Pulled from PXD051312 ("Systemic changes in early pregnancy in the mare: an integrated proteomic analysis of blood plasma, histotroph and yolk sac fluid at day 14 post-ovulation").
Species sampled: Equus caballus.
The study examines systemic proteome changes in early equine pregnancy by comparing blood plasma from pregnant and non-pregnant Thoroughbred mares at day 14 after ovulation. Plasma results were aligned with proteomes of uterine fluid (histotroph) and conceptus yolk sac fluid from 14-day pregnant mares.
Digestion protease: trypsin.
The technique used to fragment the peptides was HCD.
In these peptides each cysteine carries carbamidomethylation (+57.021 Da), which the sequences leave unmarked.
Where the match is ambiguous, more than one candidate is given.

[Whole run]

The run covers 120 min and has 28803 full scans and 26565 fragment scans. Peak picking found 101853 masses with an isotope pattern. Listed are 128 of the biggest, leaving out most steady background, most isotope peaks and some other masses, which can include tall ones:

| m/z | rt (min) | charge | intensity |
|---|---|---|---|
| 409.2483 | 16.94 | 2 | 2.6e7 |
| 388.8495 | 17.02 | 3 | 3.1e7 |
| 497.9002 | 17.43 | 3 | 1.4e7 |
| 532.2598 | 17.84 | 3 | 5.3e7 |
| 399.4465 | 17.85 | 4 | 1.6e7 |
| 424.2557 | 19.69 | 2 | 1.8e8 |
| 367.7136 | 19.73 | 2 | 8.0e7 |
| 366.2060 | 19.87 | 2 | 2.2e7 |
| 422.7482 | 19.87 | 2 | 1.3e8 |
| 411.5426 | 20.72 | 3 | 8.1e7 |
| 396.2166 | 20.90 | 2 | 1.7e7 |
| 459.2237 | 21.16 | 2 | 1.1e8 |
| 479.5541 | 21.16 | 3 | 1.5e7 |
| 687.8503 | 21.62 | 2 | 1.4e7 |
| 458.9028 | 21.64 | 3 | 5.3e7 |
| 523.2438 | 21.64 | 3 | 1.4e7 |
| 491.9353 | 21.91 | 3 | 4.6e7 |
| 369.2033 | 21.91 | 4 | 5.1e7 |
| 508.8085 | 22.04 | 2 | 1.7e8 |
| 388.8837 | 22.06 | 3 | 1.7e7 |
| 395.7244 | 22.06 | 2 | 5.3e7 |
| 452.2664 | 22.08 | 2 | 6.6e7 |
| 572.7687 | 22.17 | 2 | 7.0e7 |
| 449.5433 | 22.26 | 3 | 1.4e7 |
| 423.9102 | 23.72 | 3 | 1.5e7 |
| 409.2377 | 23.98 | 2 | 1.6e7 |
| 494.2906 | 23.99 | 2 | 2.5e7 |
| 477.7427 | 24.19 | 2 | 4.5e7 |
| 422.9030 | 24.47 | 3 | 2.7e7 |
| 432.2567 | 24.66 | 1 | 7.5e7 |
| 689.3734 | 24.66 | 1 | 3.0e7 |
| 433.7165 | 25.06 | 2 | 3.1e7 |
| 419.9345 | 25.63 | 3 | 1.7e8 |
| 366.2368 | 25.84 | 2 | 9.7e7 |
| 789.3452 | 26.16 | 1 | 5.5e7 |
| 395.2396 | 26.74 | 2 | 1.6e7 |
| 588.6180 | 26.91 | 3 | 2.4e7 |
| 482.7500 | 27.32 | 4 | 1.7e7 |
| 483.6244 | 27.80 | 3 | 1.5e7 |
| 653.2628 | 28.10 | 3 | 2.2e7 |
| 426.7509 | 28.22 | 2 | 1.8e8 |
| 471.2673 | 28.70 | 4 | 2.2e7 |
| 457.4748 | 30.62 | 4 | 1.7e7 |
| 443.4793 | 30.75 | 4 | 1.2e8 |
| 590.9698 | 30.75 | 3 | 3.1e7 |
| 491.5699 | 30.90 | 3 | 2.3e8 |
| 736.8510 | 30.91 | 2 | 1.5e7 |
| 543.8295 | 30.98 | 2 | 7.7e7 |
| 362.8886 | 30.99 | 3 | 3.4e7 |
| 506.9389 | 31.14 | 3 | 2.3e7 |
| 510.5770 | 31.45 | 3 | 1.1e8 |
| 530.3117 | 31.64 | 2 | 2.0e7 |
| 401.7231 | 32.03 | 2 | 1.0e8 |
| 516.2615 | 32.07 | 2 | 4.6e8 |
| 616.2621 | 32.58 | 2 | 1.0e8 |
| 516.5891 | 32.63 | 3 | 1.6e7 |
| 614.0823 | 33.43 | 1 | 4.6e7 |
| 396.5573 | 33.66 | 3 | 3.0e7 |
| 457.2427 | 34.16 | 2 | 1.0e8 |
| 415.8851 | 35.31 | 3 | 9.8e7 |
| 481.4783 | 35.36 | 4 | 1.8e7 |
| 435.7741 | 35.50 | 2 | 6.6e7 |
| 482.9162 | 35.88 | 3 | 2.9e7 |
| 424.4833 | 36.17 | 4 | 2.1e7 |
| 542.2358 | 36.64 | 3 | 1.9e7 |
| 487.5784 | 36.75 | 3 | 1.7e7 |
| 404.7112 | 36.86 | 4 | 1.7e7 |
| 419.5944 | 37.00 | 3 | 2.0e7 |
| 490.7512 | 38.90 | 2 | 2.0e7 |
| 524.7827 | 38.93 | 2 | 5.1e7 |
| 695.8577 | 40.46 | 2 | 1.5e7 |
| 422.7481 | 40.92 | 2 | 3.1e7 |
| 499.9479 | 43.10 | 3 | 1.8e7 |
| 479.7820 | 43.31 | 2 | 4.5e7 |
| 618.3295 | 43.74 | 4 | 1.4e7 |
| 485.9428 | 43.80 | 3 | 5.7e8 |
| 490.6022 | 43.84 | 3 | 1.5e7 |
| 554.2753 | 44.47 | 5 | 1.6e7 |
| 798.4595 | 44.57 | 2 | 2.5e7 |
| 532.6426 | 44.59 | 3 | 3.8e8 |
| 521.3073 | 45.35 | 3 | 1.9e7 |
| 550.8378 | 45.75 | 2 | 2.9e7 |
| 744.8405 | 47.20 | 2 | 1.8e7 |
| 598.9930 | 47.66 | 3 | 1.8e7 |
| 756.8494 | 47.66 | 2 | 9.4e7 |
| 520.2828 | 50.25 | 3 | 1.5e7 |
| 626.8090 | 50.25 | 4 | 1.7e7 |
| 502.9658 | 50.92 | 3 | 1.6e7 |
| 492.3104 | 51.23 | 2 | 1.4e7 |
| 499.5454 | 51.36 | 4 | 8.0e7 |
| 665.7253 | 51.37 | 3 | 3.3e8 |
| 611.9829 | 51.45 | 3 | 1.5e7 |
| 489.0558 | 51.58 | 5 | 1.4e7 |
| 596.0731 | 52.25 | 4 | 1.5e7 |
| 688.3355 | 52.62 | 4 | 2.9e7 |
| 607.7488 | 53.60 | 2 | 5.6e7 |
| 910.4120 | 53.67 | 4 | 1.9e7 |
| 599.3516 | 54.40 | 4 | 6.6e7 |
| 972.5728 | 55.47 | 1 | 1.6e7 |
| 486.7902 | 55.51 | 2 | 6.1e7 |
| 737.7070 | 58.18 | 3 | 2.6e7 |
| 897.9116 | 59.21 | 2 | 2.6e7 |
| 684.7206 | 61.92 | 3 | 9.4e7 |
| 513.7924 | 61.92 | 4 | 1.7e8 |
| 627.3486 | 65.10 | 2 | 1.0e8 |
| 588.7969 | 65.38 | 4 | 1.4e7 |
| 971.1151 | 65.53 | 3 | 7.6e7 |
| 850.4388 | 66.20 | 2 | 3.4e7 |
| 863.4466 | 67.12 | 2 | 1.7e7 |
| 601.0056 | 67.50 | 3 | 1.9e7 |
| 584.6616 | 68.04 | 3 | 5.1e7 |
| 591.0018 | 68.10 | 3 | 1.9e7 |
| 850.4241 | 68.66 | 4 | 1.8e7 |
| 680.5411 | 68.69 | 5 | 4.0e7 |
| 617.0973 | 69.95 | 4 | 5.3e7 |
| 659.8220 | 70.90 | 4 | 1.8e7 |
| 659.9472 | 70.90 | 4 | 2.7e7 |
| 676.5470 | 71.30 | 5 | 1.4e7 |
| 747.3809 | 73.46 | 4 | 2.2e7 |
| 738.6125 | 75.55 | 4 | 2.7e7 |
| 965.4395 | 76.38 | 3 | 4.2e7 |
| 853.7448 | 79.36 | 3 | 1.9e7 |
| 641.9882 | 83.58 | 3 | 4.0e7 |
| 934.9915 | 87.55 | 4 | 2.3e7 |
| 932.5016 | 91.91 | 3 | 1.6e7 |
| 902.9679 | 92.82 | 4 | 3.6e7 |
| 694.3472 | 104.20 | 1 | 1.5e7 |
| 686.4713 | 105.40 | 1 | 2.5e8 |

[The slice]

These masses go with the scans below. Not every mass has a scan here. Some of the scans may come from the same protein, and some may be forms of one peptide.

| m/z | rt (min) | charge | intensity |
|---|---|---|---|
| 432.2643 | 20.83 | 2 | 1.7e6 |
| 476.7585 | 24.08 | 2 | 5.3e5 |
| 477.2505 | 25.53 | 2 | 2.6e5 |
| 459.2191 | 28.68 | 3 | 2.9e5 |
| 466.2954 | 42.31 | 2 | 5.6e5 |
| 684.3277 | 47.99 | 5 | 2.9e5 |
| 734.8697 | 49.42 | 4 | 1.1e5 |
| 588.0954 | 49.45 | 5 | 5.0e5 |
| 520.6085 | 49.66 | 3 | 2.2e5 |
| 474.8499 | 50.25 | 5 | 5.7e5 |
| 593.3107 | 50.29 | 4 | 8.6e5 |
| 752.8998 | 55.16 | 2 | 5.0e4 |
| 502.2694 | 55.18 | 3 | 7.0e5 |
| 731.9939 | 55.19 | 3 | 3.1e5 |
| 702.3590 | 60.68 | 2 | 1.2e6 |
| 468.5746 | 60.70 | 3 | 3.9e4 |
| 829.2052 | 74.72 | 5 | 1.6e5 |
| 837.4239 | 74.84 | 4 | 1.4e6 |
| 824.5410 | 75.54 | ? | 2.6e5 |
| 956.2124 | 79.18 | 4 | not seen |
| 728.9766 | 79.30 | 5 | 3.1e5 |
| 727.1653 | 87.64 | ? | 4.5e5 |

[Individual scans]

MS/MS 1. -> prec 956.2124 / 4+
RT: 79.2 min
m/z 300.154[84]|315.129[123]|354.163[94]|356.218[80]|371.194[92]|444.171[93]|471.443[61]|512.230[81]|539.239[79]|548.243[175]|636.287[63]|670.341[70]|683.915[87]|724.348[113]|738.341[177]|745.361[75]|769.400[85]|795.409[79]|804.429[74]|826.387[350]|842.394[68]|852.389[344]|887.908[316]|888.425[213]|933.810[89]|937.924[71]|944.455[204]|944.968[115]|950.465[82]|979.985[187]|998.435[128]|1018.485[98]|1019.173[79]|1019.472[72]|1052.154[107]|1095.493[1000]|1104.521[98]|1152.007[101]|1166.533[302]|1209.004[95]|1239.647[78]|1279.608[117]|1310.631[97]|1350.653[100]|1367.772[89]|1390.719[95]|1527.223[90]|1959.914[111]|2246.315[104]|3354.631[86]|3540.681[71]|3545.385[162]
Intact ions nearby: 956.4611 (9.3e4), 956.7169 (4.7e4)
Sequence: GEQELLVPMSSAYPDRVSFHLDALAPGDGGLYTCR (90%)
Fragment assignments: 826.387 -> y7+, 998.435 -> y9+, 1095.493 -> y10+, 548.243 -> y10++, 1166.533 -> y11+, 1279.608 -> y12+, 1350.653 -> y13+, 315.129 -> b3+, 444.171 -> b4+, 670.341 -> b6+, 769.400 -> b7+, 1959.914 -> b18+, 1527.223 -> b29++, 1018.485 -> b29+++, 724.348 -> y14-H2O++, 539.239 -> b5-H2O+, 300.154 -> internal LDA, 356.218 -> internal ELL, 371.194 -> internal QEL

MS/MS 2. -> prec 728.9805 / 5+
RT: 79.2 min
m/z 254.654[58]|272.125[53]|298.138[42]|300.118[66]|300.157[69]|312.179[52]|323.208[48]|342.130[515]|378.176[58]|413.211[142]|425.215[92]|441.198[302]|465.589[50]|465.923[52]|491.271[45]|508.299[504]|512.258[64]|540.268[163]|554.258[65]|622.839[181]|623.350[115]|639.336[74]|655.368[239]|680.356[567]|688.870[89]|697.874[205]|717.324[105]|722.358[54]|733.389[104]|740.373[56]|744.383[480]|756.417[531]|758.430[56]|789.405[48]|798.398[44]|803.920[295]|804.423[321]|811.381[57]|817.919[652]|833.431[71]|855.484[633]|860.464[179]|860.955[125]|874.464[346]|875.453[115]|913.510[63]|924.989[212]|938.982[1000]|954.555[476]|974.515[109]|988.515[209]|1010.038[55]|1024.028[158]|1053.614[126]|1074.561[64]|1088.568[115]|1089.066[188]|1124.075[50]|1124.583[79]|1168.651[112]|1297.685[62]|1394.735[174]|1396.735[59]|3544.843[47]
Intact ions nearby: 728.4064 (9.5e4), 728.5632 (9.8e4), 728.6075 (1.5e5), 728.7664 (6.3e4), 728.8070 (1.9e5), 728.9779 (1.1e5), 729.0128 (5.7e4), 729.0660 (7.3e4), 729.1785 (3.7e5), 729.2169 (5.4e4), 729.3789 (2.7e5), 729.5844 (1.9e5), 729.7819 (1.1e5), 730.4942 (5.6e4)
Sequence: GVTFLLRREGDDQFLEVAEAPEDVVVTFPVHR (99%)
Fragment assignments: 312.179 -> y2+, 508.299 -> y4+, 254.654 -> y4++, 655.368 -> y5+, 756.417 -> y6+, 855.484 -> y7+, 954.555 -> y8+, 1053.614 -> y9+, 1168.651 -> y10+, 1297.685 -> y11+, 1394.735 -> y12+, 697.874 -> y12++, 465.589 -> y12+++, 733.389 -> y13++, 833.431 -> y15++, 622.839 -> b11++, 680.356 -> b12++, 744.383 -> b13++, 817.919 -> b14++, 874.464 -> b15++, 938.982 -> b16++, 988.515 -> b17++, 1024.028 -> b18++, 1088.568 -> b19++, 1124.075 -> b20++, 491.271 -> y4-NH3+, 688.870 -> y12-H2O++, 789.405 -> y14-NH3++, 272.125 -> internal AEA, 298.138 -> internal EAP, 300.157 -> internal EVA, 342.130 -> internal PED, 441.198 -> internal PEDV, 540.268 -> internal PEDVV, 639.336 -> internal PEDVVV, 465.923 -> y12+++ M+1, 1089.066 -> b19++ M+1, 1124.583 -> b20++ M+1

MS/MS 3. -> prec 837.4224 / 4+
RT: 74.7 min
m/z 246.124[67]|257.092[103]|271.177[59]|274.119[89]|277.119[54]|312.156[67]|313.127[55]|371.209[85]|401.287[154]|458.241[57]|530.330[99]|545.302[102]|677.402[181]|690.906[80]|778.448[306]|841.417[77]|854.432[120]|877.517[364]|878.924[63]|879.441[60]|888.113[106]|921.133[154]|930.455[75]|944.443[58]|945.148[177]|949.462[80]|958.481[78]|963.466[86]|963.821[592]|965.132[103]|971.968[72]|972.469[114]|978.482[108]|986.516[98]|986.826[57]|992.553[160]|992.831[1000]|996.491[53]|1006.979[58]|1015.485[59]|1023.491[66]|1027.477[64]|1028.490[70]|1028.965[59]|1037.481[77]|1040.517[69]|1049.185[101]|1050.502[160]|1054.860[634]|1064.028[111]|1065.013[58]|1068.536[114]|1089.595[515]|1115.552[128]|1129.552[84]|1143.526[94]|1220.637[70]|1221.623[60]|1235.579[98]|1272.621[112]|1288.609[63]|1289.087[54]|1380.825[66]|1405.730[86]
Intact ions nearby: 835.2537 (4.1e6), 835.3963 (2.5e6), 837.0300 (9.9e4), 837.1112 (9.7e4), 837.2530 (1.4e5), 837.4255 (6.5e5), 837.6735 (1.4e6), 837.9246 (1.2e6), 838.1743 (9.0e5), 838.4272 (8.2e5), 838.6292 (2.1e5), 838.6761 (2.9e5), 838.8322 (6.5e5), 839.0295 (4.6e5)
Sequence: ALWSGAVTPGRDATLRCEGQMPDVTFELLR (99%)
Fragment assignments: 401.287 -> y3+, 530.330 -> y4+, 677.402 -> y5+, 778.448 -> y6+, 877.517 -> y7+, 992.553 -> y8+, 1089.595 -> y9+, 545.302 -> y9++, 1220.637 -> y10+, 1405.730 -> y12+, 1068.536 -> y18++, 854.432 -> y22+++, 888.113 -> y23+++, 921.133 -> y24+++, 963.821 -> y26+++, 992.831 -> y27+++, 1054.860 -> y28+++, 371.209 -> b3+, 458.241 -> b4+, 1064.028 -> b20++, 1129.552 -> b21++, 1235.579 -> b23++, 271.177 -> y2-NH3+, 1272.621 -> y22-NH3++, 246.124 -> internal WS-CO, 274.119 -> internal WS, 277.119 -> internal FE, 312.156 -> internal PDV

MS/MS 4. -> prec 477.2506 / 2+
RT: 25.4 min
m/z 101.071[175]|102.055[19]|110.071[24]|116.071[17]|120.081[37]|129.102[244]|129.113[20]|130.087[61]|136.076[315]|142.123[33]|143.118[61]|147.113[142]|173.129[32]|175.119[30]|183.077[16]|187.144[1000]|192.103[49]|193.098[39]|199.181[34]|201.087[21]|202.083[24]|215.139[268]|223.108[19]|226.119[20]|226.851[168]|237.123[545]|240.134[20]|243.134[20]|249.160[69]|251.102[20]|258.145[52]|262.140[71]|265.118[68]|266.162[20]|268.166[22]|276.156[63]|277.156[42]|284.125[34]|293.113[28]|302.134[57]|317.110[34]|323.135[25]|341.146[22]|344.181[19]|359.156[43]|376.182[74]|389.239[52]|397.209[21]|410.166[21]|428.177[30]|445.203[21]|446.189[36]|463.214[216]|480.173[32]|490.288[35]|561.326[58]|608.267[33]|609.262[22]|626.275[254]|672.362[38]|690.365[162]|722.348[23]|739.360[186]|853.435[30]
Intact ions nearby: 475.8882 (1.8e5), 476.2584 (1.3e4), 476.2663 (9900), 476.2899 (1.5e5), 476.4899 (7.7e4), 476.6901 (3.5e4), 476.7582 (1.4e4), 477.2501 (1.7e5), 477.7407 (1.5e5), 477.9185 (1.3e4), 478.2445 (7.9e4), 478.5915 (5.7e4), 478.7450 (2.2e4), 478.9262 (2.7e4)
Sequence: TLIYSNN(deam)K (99%)
Fragment assignments: 147.113 -> y1+, 262.140 -> y2+, 376.182 -> y3+, 463.214 -> y4+, 626.275 -> y5+, 739.360 -> y6+, 215.139 -> b2+, 129.102 -> y1-H2O+, 130.087 -> y1-NH3+, 359.156 -> y3-NH3+, 445.203 -> y4-H2O+, 446.189 -> y4-NH3+, 223.108 -> y4-H2O++, 608.267 -> y5-H2O+, 187.144 -> a2+, 202.083 -> internal SN, 249.160 -> internal IY-CO, 251.102 -> internal YS, 277.156 -> internal IY, 317.110 -> internal SNN(deam), 480.173 -> internal YSNN(deam), 136.076 -> immonium Y

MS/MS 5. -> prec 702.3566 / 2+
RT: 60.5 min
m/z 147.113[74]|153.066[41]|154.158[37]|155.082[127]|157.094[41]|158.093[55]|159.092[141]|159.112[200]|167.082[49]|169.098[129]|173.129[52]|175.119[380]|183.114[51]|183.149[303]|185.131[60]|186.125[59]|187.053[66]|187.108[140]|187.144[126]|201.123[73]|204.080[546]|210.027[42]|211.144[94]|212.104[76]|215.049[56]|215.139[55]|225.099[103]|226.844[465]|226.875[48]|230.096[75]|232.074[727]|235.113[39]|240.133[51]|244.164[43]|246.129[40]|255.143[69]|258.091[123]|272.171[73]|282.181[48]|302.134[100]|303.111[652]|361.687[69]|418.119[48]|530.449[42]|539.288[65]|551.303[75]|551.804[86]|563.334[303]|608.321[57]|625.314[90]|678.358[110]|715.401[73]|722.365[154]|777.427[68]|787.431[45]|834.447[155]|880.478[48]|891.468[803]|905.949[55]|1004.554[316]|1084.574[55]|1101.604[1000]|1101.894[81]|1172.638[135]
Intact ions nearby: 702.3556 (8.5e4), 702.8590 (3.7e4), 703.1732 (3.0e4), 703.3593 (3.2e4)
Sequence: CAAPLGGVDFQLR (99%)
Fragment assignments: 175.119 -> y1+, 563.334 -> y4+, 678.358 -> y5+, 777.427 -> y6+, 834.447 -> y7+, 891.468 -> y8+, 1004.554 -> y9+, 1101.604 -> y10+, 551.303 -> y10++, 1172.638 -> y11+, 232.074 -> b2+, 303.111 -> b3+, 158.093 -> y1-NH3+, 1084.574 -> y10-NH3+, 204.080 -> a2+, 169.098 -> internal AP, 183.149 -> internal PL-CO, 211.144 -> internal PL, 240.133 -> internal AAP, 282.181 -> internal APL, 551.804 -> y10++ M+1

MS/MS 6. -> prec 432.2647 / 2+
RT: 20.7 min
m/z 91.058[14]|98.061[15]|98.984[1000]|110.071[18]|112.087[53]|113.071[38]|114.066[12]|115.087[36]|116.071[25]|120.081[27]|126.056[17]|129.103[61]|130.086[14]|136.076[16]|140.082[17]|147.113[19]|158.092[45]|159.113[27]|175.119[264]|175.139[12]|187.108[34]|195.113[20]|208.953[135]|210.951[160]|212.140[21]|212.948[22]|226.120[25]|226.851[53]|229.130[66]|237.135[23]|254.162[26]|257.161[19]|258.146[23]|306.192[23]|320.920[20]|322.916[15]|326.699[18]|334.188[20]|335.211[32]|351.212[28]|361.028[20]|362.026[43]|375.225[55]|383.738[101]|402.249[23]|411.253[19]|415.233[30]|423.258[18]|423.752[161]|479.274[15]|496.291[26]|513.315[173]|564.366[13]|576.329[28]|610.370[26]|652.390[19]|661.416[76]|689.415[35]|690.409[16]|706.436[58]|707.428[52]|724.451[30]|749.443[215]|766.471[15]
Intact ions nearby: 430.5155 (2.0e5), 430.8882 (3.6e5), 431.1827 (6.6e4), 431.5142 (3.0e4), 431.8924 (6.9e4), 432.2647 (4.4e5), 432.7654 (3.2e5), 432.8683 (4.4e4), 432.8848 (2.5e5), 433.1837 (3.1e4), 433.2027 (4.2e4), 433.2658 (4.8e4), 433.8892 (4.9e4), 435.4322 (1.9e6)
Sequence: PPRPQLR (95%)
Fragment assignments: 175.119 -> y1+, 513.315 -> y4+, 257.161 -> y4++, 335.211 -> y5++, 766.471 -> y6+, 383.738 -> y6++, 195.113 -> b2+, 351.212 -> b3+, 576.329 -> b5+, 689.415 -> b6+, 158.092 -> y1-NH3+, 496.291 -> y4-NH3+, 652.390 -> y5-NH3+, 326.699 -> y5-NH3++, 749.443 -> y6-NH3+, 375.225 -> y6-NH3++, 334.188 -> b3-NH3+, 661.416 -> a6+, 423.258 -> p-H2O++, 423.752 -> p-NH3++, 479.274 -> internal PRPQ, 112.087 -> immonium R-NH3

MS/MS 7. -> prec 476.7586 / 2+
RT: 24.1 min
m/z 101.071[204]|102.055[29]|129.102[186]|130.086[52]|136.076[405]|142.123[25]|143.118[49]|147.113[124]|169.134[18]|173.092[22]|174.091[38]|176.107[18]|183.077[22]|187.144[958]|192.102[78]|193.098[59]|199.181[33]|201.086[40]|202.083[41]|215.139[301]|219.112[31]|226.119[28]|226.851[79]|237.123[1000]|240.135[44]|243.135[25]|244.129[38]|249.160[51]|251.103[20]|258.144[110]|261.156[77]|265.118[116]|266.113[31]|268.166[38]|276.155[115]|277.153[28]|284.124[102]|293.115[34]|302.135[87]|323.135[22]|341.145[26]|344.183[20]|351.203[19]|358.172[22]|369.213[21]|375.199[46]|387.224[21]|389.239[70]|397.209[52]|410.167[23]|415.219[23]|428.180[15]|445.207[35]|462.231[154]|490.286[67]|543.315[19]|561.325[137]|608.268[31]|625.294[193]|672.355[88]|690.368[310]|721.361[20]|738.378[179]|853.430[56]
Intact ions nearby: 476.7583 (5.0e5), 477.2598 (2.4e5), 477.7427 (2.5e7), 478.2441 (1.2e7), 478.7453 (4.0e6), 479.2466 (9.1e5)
Compared with scan 4, the neutral mass is about 0.98 Da lighter. The peaks in common include scan 4's b2+ and y1+. Shifted by that mass: scan 4's y2+ to 261.156, y3+ to 375.199, y4+ to 462.231, y5+ to 625.294, y6+ to 738.378.
Sequence: TLIYSNNK (99%)
Fragment assignments: 147.113 -> y1+, 261.156 -> y2+, 375.199 -> y3+, 462.231 -> y4+, 625.294 -> y5+, 738.378 -> y6+, 215.139 -> b2+, 129.102 -> y1-H2O+, 130.086 -> y1-NH3+, 244.129 -> y2-NH3+, 358.172 -> y3-NH3+, 445.207 -> y4-NH3+, 608.268 -> y5-NH3+, 187.144 -> a2+, 202.083 -> internal SN, 249.160 -> internal IY-CO, 251.103 -> internal YS, 277.153 -> internal IY, 136.076 -> immonium Y
Probable co-eluting peptide: TYEATLEK (2+), giving 265.118 -> b2+, 276.155 -> y2+, 389.239 -> y3+, 490.286 -> y4+, 561.325 -> y5+, 690.368 -> y6+, 853.430 -> y7+

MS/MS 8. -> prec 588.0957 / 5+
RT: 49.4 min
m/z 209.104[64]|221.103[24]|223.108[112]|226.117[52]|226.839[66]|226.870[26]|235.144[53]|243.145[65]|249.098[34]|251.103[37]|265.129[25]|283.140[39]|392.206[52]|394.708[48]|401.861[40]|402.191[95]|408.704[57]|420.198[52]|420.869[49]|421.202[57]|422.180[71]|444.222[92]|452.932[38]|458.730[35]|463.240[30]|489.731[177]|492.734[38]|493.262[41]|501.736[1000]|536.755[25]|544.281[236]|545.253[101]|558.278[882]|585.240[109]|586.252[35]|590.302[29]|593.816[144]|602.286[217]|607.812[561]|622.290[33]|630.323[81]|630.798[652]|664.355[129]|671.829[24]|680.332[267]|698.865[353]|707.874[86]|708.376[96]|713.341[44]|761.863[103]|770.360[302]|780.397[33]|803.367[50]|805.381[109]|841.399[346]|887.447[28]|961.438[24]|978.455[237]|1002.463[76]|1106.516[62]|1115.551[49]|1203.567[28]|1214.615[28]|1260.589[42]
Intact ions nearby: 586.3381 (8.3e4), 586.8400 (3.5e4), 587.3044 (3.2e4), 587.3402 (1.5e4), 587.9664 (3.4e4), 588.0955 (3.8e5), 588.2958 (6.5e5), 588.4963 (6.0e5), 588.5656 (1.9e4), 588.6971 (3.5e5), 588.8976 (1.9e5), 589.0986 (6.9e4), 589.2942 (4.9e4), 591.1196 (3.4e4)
Sequence: AQHRHWADLVLSYVGPQHAGKYSCR (99%)
Fragment assignments: 422.180 -> y3+, 585.240 -> y4+, 713.341 -> y5+, 770.360 -> y6+, 841.399 -> y7+, 421.202 -> y7++, 978.455 -> y8+, 489.731 -> y8++, 1106.516 -> y9+, 1203.567 -> y10+, 602.286 -> y10++, 401.861 -> y10+++, 1260.589 -> y11+, 630.798 -> y11++, 420.869 -> y11+++, 680.332 -> y12++, 761.863 -> y13++, 805.381 -> y14++, 493.262 -> b4+, 630.323 -> b5+, 408.704 -> b6++, 444.222 -> b7++, 1002.463 -> b8+, 501.736 -> b8++, 1115.551 -> b9+, 558.278 -> b9++, 1214.615 -> b10+, 607.812 -> b10++, 664.355 -> b11++, 707.874 -> b12++, 961.438 -> y8-NH3+, 545.253 -> y9-NH3++, 622.290 -> y11-NH3++, 492.734 -> b8-H2O++, 698.865 -> b12-H2O++, 780.397 -> b13-H2O++, 209.104 -> internal HA, 223.108 -> internal SY-CO, 226.117 -> internal PQ, 251.103 -> internal SY, 283.140 -> internal GPQ, 420.198 -> internal GPQH, 708.376 -> b12++ M+1

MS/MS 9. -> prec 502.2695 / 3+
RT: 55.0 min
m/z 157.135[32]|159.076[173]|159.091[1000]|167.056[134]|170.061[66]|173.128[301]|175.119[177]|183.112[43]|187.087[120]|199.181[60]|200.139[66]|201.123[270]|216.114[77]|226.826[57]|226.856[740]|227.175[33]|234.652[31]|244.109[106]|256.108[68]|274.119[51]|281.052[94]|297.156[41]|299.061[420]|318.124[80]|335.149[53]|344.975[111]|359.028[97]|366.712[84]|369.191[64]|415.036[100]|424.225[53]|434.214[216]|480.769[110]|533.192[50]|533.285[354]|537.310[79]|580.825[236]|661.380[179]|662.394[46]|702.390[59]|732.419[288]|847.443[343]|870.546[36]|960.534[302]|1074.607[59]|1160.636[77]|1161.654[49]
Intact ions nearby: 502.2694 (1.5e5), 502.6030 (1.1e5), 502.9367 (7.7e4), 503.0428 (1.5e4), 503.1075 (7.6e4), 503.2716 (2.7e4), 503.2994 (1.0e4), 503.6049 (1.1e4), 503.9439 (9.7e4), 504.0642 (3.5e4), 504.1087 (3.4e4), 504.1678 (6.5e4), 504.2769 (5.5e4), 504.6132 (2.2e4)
Sequence: TGWSLLDAKVVCR (99%)
Fragment assignments: 175.119 -> y1+, 335.149 -> y2+, 434.214 -> y3+, 533.285 -> y4+, 661.380 -> y5+, 732.419 -> y6+, 366.712 -> y6++, 847.443 -> y7+, 424.225 -> y7++, 960.534 -> y8+, 480.769 -> y8++, 537.310 -> y9++, 1160.636 -> y10+, 580.825 -> y10++, 159.076 -> b2+, 318.124 -> y2-NH3+, 173.128 -> internal SL-CO, 183.112 -> internal SL-H2O, 199.181 -> internal LL-CO, 200.139 -> internal AK, 201.123 -> internal SL, 216.114 -> internal GW-CO, 227.175 -> internal LL, 244.109 -> internal GW, 256.108 -> internal WS-H2O, 274.119 -> internal WS, 159.091 -> immonium W

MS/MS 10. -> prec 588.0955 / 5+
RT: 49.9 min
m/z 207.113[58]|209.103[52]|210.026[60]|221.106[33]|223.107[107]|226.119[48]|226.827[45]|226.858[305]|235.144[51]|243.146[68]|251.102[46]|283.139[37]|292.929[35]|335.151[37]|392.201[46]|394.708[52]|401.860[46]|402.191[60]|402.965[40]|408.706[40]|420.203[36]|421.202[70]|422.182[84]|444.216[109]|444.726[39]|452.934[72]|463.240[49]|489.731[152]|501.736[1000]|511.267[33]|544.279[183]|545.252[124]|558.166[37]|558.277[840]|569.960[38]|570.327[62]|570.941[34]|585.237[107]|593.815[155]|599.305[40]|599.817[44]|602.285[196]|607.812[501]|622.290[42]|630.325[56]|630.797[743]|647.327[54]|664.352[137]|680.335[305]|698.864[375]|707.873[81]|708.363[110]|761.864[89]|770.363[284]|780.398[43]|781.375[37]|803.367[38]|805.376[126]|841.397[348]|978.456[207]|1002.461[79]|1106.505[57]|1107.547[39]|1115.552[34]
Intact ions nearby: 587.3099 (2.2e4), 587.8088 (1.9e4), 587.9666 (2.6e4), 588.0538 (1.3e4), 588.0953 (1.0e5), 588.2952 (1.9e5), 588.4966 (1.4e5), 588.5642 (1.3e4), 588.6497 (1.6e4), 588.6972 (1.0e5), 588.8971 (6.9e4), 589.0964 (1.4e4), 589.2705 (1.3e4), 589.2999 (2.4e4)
Same precursor as scan 8. Recurring here: that scan's y8++, y9+, y10++, y10+++, y11++, y12++, y13++ and y14++.
Sequence: AQHRHWADLVLSYVGPQHAGKYSCR (99%)
Fragment assignments: 335.151 -> y2+, 422.182 -> y3+, 585.237 -> y4+, 770.363 -> y6+, 841.397 -> y7+, 421.202 -> y7++, 978.456 -> y8+, 489.731 -> y8++, 1106.505 -> y9+, 602.285 -> y10++, 401.860 -> y10+++, 630.797 -> y11++, 680.335 -> y12++, 761.864 -> y13++, 805.376 -> y14++, 630.325 -> b5+, 408.706 -> b6++, 444.216 -> b7++, 1002.461 -> b8+, 501.736 -> b8++, 1115.552 -> b9+, 558.277 -> b9++, 607.812 -> b10++, 664.352 -> b11++, 707.873 -> b12++, 545.252 -> y9-NH3++, 622.290 -> y11-NH3++, 599.305 -> b10-NH3++, 698.864 -> b12-H2O++, 780.398 -> b13-H2O++, 209.103 -> internal HA, 223.107 -> internal SY-CO, 226.119 -> internal PQ, 251.102 -> internal SY, 283.139 -> internal GPQ, 402.191 -> y10+++ M+1

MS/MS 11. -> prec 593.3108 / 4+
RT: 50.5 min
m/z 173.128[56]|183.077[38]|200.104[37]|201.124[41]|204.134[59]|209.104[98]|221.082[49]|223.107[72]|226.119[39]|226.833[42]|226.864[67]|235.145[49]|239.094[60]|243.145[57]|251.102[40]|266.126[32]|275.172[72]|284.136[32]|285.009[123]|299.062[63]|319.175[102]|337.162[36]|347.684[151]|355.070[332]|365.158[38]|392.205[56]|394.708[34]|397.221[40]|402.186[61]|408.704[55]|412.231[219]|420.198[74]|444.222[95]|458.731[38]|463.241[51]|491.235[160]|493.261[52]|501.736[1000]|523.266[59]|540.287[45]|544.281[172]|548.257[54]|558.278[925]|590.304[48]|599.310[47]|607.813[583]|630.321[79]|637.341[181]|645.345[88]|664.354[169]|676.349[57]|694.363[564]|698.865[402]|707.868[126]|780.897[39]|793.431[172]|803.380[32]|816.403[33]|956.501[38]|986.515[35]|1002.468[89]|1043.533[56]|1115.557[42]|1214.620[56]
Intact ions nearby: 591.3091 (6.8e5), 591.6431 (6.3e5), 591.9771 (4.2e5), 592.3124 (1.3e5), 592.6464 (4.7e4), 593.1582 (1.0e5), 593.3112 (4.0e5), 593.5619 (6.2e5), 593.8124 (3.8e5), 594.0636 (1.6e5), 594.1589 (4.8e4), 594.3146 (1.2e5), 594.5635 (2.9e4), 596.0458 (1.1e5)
Relative to scan 10, the neutral mass is about 566.23 Da lighter. Recurring here: that scan's b7++, b8+, b8++, b9+, b9++, b10++, b11++ and b12++. Shifted by that mass, divided by the ion's charge: that scan's y6+ to 204.134 (y2+ here), y7+ to 275.172 (y3+ here), y8+ to 412.231 (y4+ here), y9+ to 540.287 (y5+ here), y10++ to 319.175 (y6++ here).
Sequence: AQHRHWADLVLSYVGPQHAGK (99%)
Fragment assignments: 204.134 -> y2+, 275.172 -> y3+, 412.231 -> y4+, 540.287 -> y5+, 637.341 -> y6+, 319.175 -> y6++, 694.363 -> y7+, 347.684 -> y7++, 793.431 -> y8+, 397.221 -> y8++, 956.501 -> y9+, 1043.533 -> y10+, 200.104 -> b2+, 337.162 -> b3+, 493.261 -> b4+, 630.321 -> b5+, 816.403 -> b6+, 408.704 -> b6++, 444.222 -> b7++, 1002.468 -> b8+, 501.736 -> b8++, 1115.557 -> b9+, 558.278 -> b9++, 1214.620 -> b10+, 607.813 -> b10++, 664.354 -> b11++, 707.868 -> b12++, 523.266 -> y5-NH3+, 183.077 -> b2-NH3+, 698.865 -> b12-H2O++, 780.897 -> b13-NH3++, 173.128 -> internal LS-CO, 201.124 -> internal LS, 209.104 -> internal HA, 223.107 -> internal SY-CO, 226.119 -> internal PQ, 251.102 -> internal SY, 266.126 -> internal QH, 420.198 -> internal GPQH, 491.235 -> internal PQHAG

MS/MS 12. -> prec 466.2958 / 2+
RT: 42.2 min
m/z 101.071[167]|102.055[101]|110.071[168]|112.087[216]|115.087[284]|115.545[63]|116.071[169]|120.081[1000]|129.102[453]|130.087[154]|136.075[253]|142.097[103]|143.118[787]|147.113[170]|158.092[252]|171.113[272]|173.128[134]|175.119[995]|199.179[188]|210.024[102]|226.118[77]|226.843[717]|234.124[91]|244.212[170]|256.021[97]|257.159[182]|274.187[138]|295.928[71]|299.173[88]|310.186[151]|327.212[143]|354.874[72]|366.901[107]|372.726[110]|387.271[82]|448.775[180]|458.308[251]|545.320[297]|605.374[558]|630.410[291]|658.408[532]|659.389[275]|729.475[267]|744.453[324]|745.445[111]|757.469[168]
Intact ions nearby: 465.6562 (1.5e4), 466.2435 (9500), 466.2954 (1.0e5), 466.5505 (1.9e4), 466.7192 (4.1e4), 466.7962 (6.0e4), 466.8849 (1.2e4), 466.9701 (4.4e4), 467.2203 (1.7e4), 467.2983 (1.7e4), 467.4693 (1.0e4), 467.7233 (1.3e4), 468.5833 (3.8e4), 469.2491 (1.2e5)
Sequence: GLRFALVR (99%)
Fragment assignments: 175.119 -> y1+, 274.187 -> y2+, 387.271 -> y3+, 458.308 -> y4+, 605.374 -> y5+, 171.113 -> b2+, 327.212 -> b3+, 545.320 -> b5+, 658.408 -> b6+, 757.469 -> b7+, 158.092 -> y1-NH3+, 257.159 -> y2-NH3+, 744.453 -> y6-NH3+, 372.726 -> y6-NH3++, 310.186 -> b3-NH3+, 143.118 -> a2+, 630.410 -> a6+, 729.475 -> a7+, 112.087 -> immonium R-NH3, 120.081 -> immonium F

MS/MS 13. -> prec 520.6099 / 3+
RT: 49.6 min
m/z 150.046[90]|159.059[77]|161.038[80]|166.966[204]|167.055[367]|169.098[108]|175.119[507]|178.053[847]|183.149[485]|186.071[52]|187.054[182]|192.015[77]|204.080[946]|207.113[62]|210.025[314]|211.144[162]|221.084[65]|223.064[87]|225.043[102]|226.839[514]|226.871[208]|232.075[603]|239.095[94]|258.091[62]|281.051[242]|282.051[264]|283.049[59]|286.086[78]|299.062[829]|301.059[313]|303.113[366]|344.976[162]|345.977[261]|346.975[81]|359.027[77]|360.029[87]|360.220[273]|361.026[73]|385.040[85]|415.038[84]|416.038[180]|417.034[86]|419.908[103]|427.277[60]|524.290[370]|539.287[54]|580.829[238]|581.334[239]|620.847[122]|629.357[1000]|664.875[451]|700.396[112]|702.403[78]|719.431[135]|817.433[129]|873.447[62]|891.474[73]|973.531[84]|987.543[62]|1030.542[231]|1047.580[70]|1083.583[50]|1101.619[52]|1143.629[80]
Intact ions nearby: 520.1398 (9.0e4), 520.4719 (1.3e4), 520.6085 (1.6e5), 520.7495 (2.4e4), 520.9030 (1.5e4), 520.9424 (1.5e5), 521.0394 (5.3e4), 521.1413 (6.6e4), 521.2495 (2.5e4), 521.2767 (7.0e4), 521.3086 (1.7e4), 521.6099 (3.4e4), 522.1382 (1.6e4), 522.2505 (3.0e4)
Relative to scan 5, this peptide measures about 156.11 Da heavier. Shared peaks include that scan's b2+, b3+ and y1+. Shifted by that mass, divided by the ion's charge: that scan's y4+ to 719.431 (y5+ here), y10++ to 629.357 (y11++ here).
Sequence: CAAPLGGVDFQLRR (99%)
Fragment assignments: 175.119 -> y1+, 719.431 -> y5+, 360.220 -> y5++, 524.290 -> y9++, 580.829 -> y10++, 629.357 -> y11++, 419.908 -> y11+++, 664.875 -> y12++, 700.396 -> y13++, 232.075 -> b2+, 303.113 -> b3+, 427.277 -> y3-NH3+, 702.403 -> y5-NH3+, 817.433 -> y6-NH3+, 1030.542 -> y9-NH3+, 1143.629 -> y10-NH3+, 620.847 -> y11-NH3++, 204.080 -> a2+, 169.098 -> internal AP, 183.149 -> internal PL-CO, 211.144 -> internal PL, 581.334 -> y10++ M+1

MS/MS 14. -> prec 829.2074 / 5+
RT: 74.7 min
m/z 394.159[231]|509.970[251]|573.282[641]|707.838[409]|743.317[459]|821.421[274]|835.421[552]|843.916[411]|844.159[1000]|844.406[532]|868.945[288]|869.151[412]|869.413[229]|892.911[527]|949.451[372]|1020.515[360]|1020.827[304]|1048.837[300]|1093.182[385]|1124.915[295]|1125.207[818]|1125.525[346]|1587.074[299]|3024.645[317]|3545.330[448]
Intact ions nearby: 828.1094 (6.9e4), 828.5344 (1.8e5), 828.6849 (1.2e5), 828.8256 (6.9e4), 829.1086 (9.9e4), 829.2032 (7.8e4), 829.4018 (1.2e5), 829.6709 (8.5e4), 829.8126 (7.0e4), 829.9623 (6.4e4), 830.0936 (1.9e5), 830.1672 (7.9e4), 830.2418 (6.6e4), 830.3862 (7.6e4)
Sequence: GEQELLVPMSSAYPDRVSFHLDALAPGDGGLYTCRYR isolated at M+1 (60%)
Fragment assignments: 573.282 -> y9++, 707.838 -> y12++, 835.421 -> y15++, 892.911 -> y16++, 949.451 -> y17++, 1048.837 -> y28+++

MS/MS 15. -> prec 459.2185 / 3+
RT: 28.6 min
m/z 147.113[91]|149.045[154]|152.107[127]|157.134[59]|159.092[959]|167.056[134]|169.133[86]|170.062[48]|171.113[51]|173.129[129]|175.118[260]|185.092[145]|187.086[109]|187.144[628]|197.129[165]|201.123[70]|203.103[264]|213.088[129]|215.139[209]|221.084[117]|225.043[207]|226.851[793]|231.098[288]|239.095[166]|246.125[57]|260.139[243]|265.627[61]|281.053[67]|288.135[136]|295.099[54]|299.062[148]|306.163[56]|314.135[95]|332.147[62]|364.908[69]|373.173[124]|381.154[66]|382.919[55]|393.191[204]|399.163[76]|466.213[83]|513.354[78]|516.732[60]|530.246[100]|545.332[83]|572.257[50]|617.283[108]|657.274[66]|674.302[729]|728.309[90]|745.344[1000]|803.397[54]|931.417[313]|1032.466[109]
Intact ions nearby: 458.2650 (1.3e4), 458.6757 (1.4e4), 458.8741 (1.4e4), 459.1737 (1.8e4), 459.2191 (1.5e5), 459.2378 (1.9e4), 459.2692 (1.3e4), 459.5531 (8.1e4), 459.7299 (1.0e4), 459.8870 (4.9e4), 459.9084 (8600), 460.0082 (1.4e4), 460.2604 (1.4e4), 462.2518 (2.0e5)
Sequence: no reliable match

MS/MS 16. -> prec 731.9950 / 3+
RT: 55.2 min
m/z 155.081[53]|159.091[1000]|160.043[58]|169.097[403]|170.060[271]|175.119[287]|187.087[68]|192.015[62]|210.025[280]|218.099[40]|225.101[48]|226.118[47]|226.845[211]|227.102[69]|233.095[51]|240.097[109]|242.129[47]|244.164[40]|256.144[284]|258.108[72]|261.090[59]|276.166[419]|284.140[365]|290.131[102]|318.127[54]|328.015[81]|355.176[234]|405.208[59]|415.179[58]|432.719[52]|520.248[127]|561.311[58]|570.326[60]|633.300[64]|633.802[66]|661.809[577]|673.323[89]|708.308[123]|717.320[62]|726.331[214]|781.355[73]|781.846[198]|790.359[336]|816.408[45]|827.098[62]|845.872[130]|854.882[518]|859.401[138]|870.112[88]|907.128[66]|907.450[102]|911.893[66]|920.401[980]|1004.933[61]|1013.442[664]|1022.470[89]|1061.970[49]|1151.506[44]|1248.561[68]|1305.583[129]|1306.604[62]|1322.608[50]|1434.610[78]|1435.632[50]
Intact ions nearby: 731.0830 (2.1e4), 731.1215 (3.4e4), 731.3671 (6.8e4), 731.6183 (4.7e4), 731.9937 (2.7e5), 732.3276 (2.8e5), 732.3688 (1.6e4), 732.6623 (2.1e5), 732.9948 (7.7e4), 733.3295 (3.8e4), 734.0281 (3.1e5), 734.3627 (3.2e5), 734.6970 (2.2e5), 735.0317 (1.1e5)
Sequence: APWMEQEGPEYWERETR (99%)
Fragment assignments: 175.119 -> y1+, 276.166 -> y2+, 405.208 -> y3+, 561.311 -> y4+, 520.248 -> y7++, 633.300 -> y9++, 1322.608 -> y10+, 661.809 -> y10++, 726.331 -> y11++, 790.359 -> y12++, 854.882 -> y13++, 920.401 -> y14++, 1013.442 -> y15++, 1061.970 -> y16++, 708.308 -> y16+++, 169.097 -> b2+, 355.176 -> b3+, 673.323 -> y5-NH3+, 859.401 -> y6-NH3+, 1022.470 -> y7-NH3+, 1151.506 -> y8-NH3+, 1248.561 -> y9-NH3+, 1305.583 -> y10-NH3+, 717.320 -> y11-H2O++, 781.355 -> y12-H2O++, 781.846 -> y12-NH3++, 845.872 -> y13-H2O++, 911.893 -> y14-NH3++, 1004.933 -> y15-NH3++, 155.081 -> internal GP, 227.102 -> internal PE, 233.095 -> internal ME-CO, 240.097 -> internal EQ-H2O, 256.144 -> internal PW-CO, 258.108 -> internal EQ, 261.090 -> internal ME, 284.140 -> internal PW, 290.131 -> internal WM-CO, 318.127 -> internal WM, 415.179 -> internal PWM, 159.091 -> immonium W, 633.802 -> y9++ M+1

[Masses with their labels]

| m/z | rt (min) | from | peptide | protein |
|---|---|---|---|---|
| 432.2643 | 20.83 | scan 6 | PPRPQLR | A1BG |
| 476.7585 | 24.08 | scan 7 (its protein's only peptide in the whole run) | TLIYSNNK | IGL (rests on one peptide) |
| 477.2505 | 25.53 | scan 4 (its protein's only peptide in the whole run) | TLIYSNN(deam)K | IGL (rests on one peptide) |
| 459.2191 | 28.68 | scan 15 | unlabelled | - |
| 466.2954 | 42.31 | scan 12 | GLRFALVR | A1BG |
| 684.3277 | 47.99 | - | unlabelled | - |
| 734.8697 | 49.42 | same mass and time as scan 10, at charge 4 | AQHRHWADLVLSYVGPQHAGKYSCR | A1BG |
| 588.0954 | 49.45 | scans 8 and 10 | AQHRHWADLVLSYVGPQHAGKYSCR | A1BG |
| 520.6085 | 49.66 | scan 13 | CAAPLGGVDFQLRR | A1BG |
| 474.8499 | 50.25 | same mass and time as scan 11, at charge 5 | AQHRHWADLVLSYVGPQHAGK | A1BG |
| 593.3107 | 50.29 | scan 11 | AQHRHWADLVLSYVGPQHAGK | A1BG |
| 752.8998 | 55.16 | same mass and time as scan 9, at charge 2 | TGWSLLDAKVVCR | CD5L |
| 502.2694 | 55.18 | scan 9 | TGWSLLDAKVVCR | CD5L |
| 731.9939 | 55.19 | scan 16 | APWMEQEGPEYWERETR | Eqca-16 |
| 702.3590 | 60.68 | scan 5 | CAAPLGGVDFQLR | A1BG |
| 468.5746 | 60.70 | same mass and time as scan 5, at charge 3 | CAAPLGGVDFQLR | A1BG |
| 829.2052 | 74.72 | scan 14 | GEQELLVPMSSAYPDRVSFHLDALAPGDGGLYTCRYR isolated at M+1 (uncertain) | A1BG, if the peptide is right |
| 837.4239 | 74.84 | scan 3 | ALWSGAVTPGRDATLRCEGQMPDVTFELLR | A1BG |
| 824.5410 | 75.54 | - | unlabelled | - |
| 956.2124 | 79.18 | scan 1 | GEQELLVPMSSAYPDRVSFHLDALAPGDGGLYTCR | A1BG |
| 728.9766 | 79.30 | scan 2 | GVTFLLRREGDDQFLEVAEAPEDVVVTFPVHR | A1BG |
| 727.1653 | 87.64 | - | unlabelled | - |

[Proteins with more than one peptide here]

- Scans 1, 2, 3, 5, 6, 8, 10, 11, 12 and 13: 9 peptides of Alpha-1-B glycoprotein (A1BG, F6VJR6). These scans cover residues 148-179, 235-283, 341-348, 410-446 and 458-482 of its 506 residues. Scan 14 may belong here too.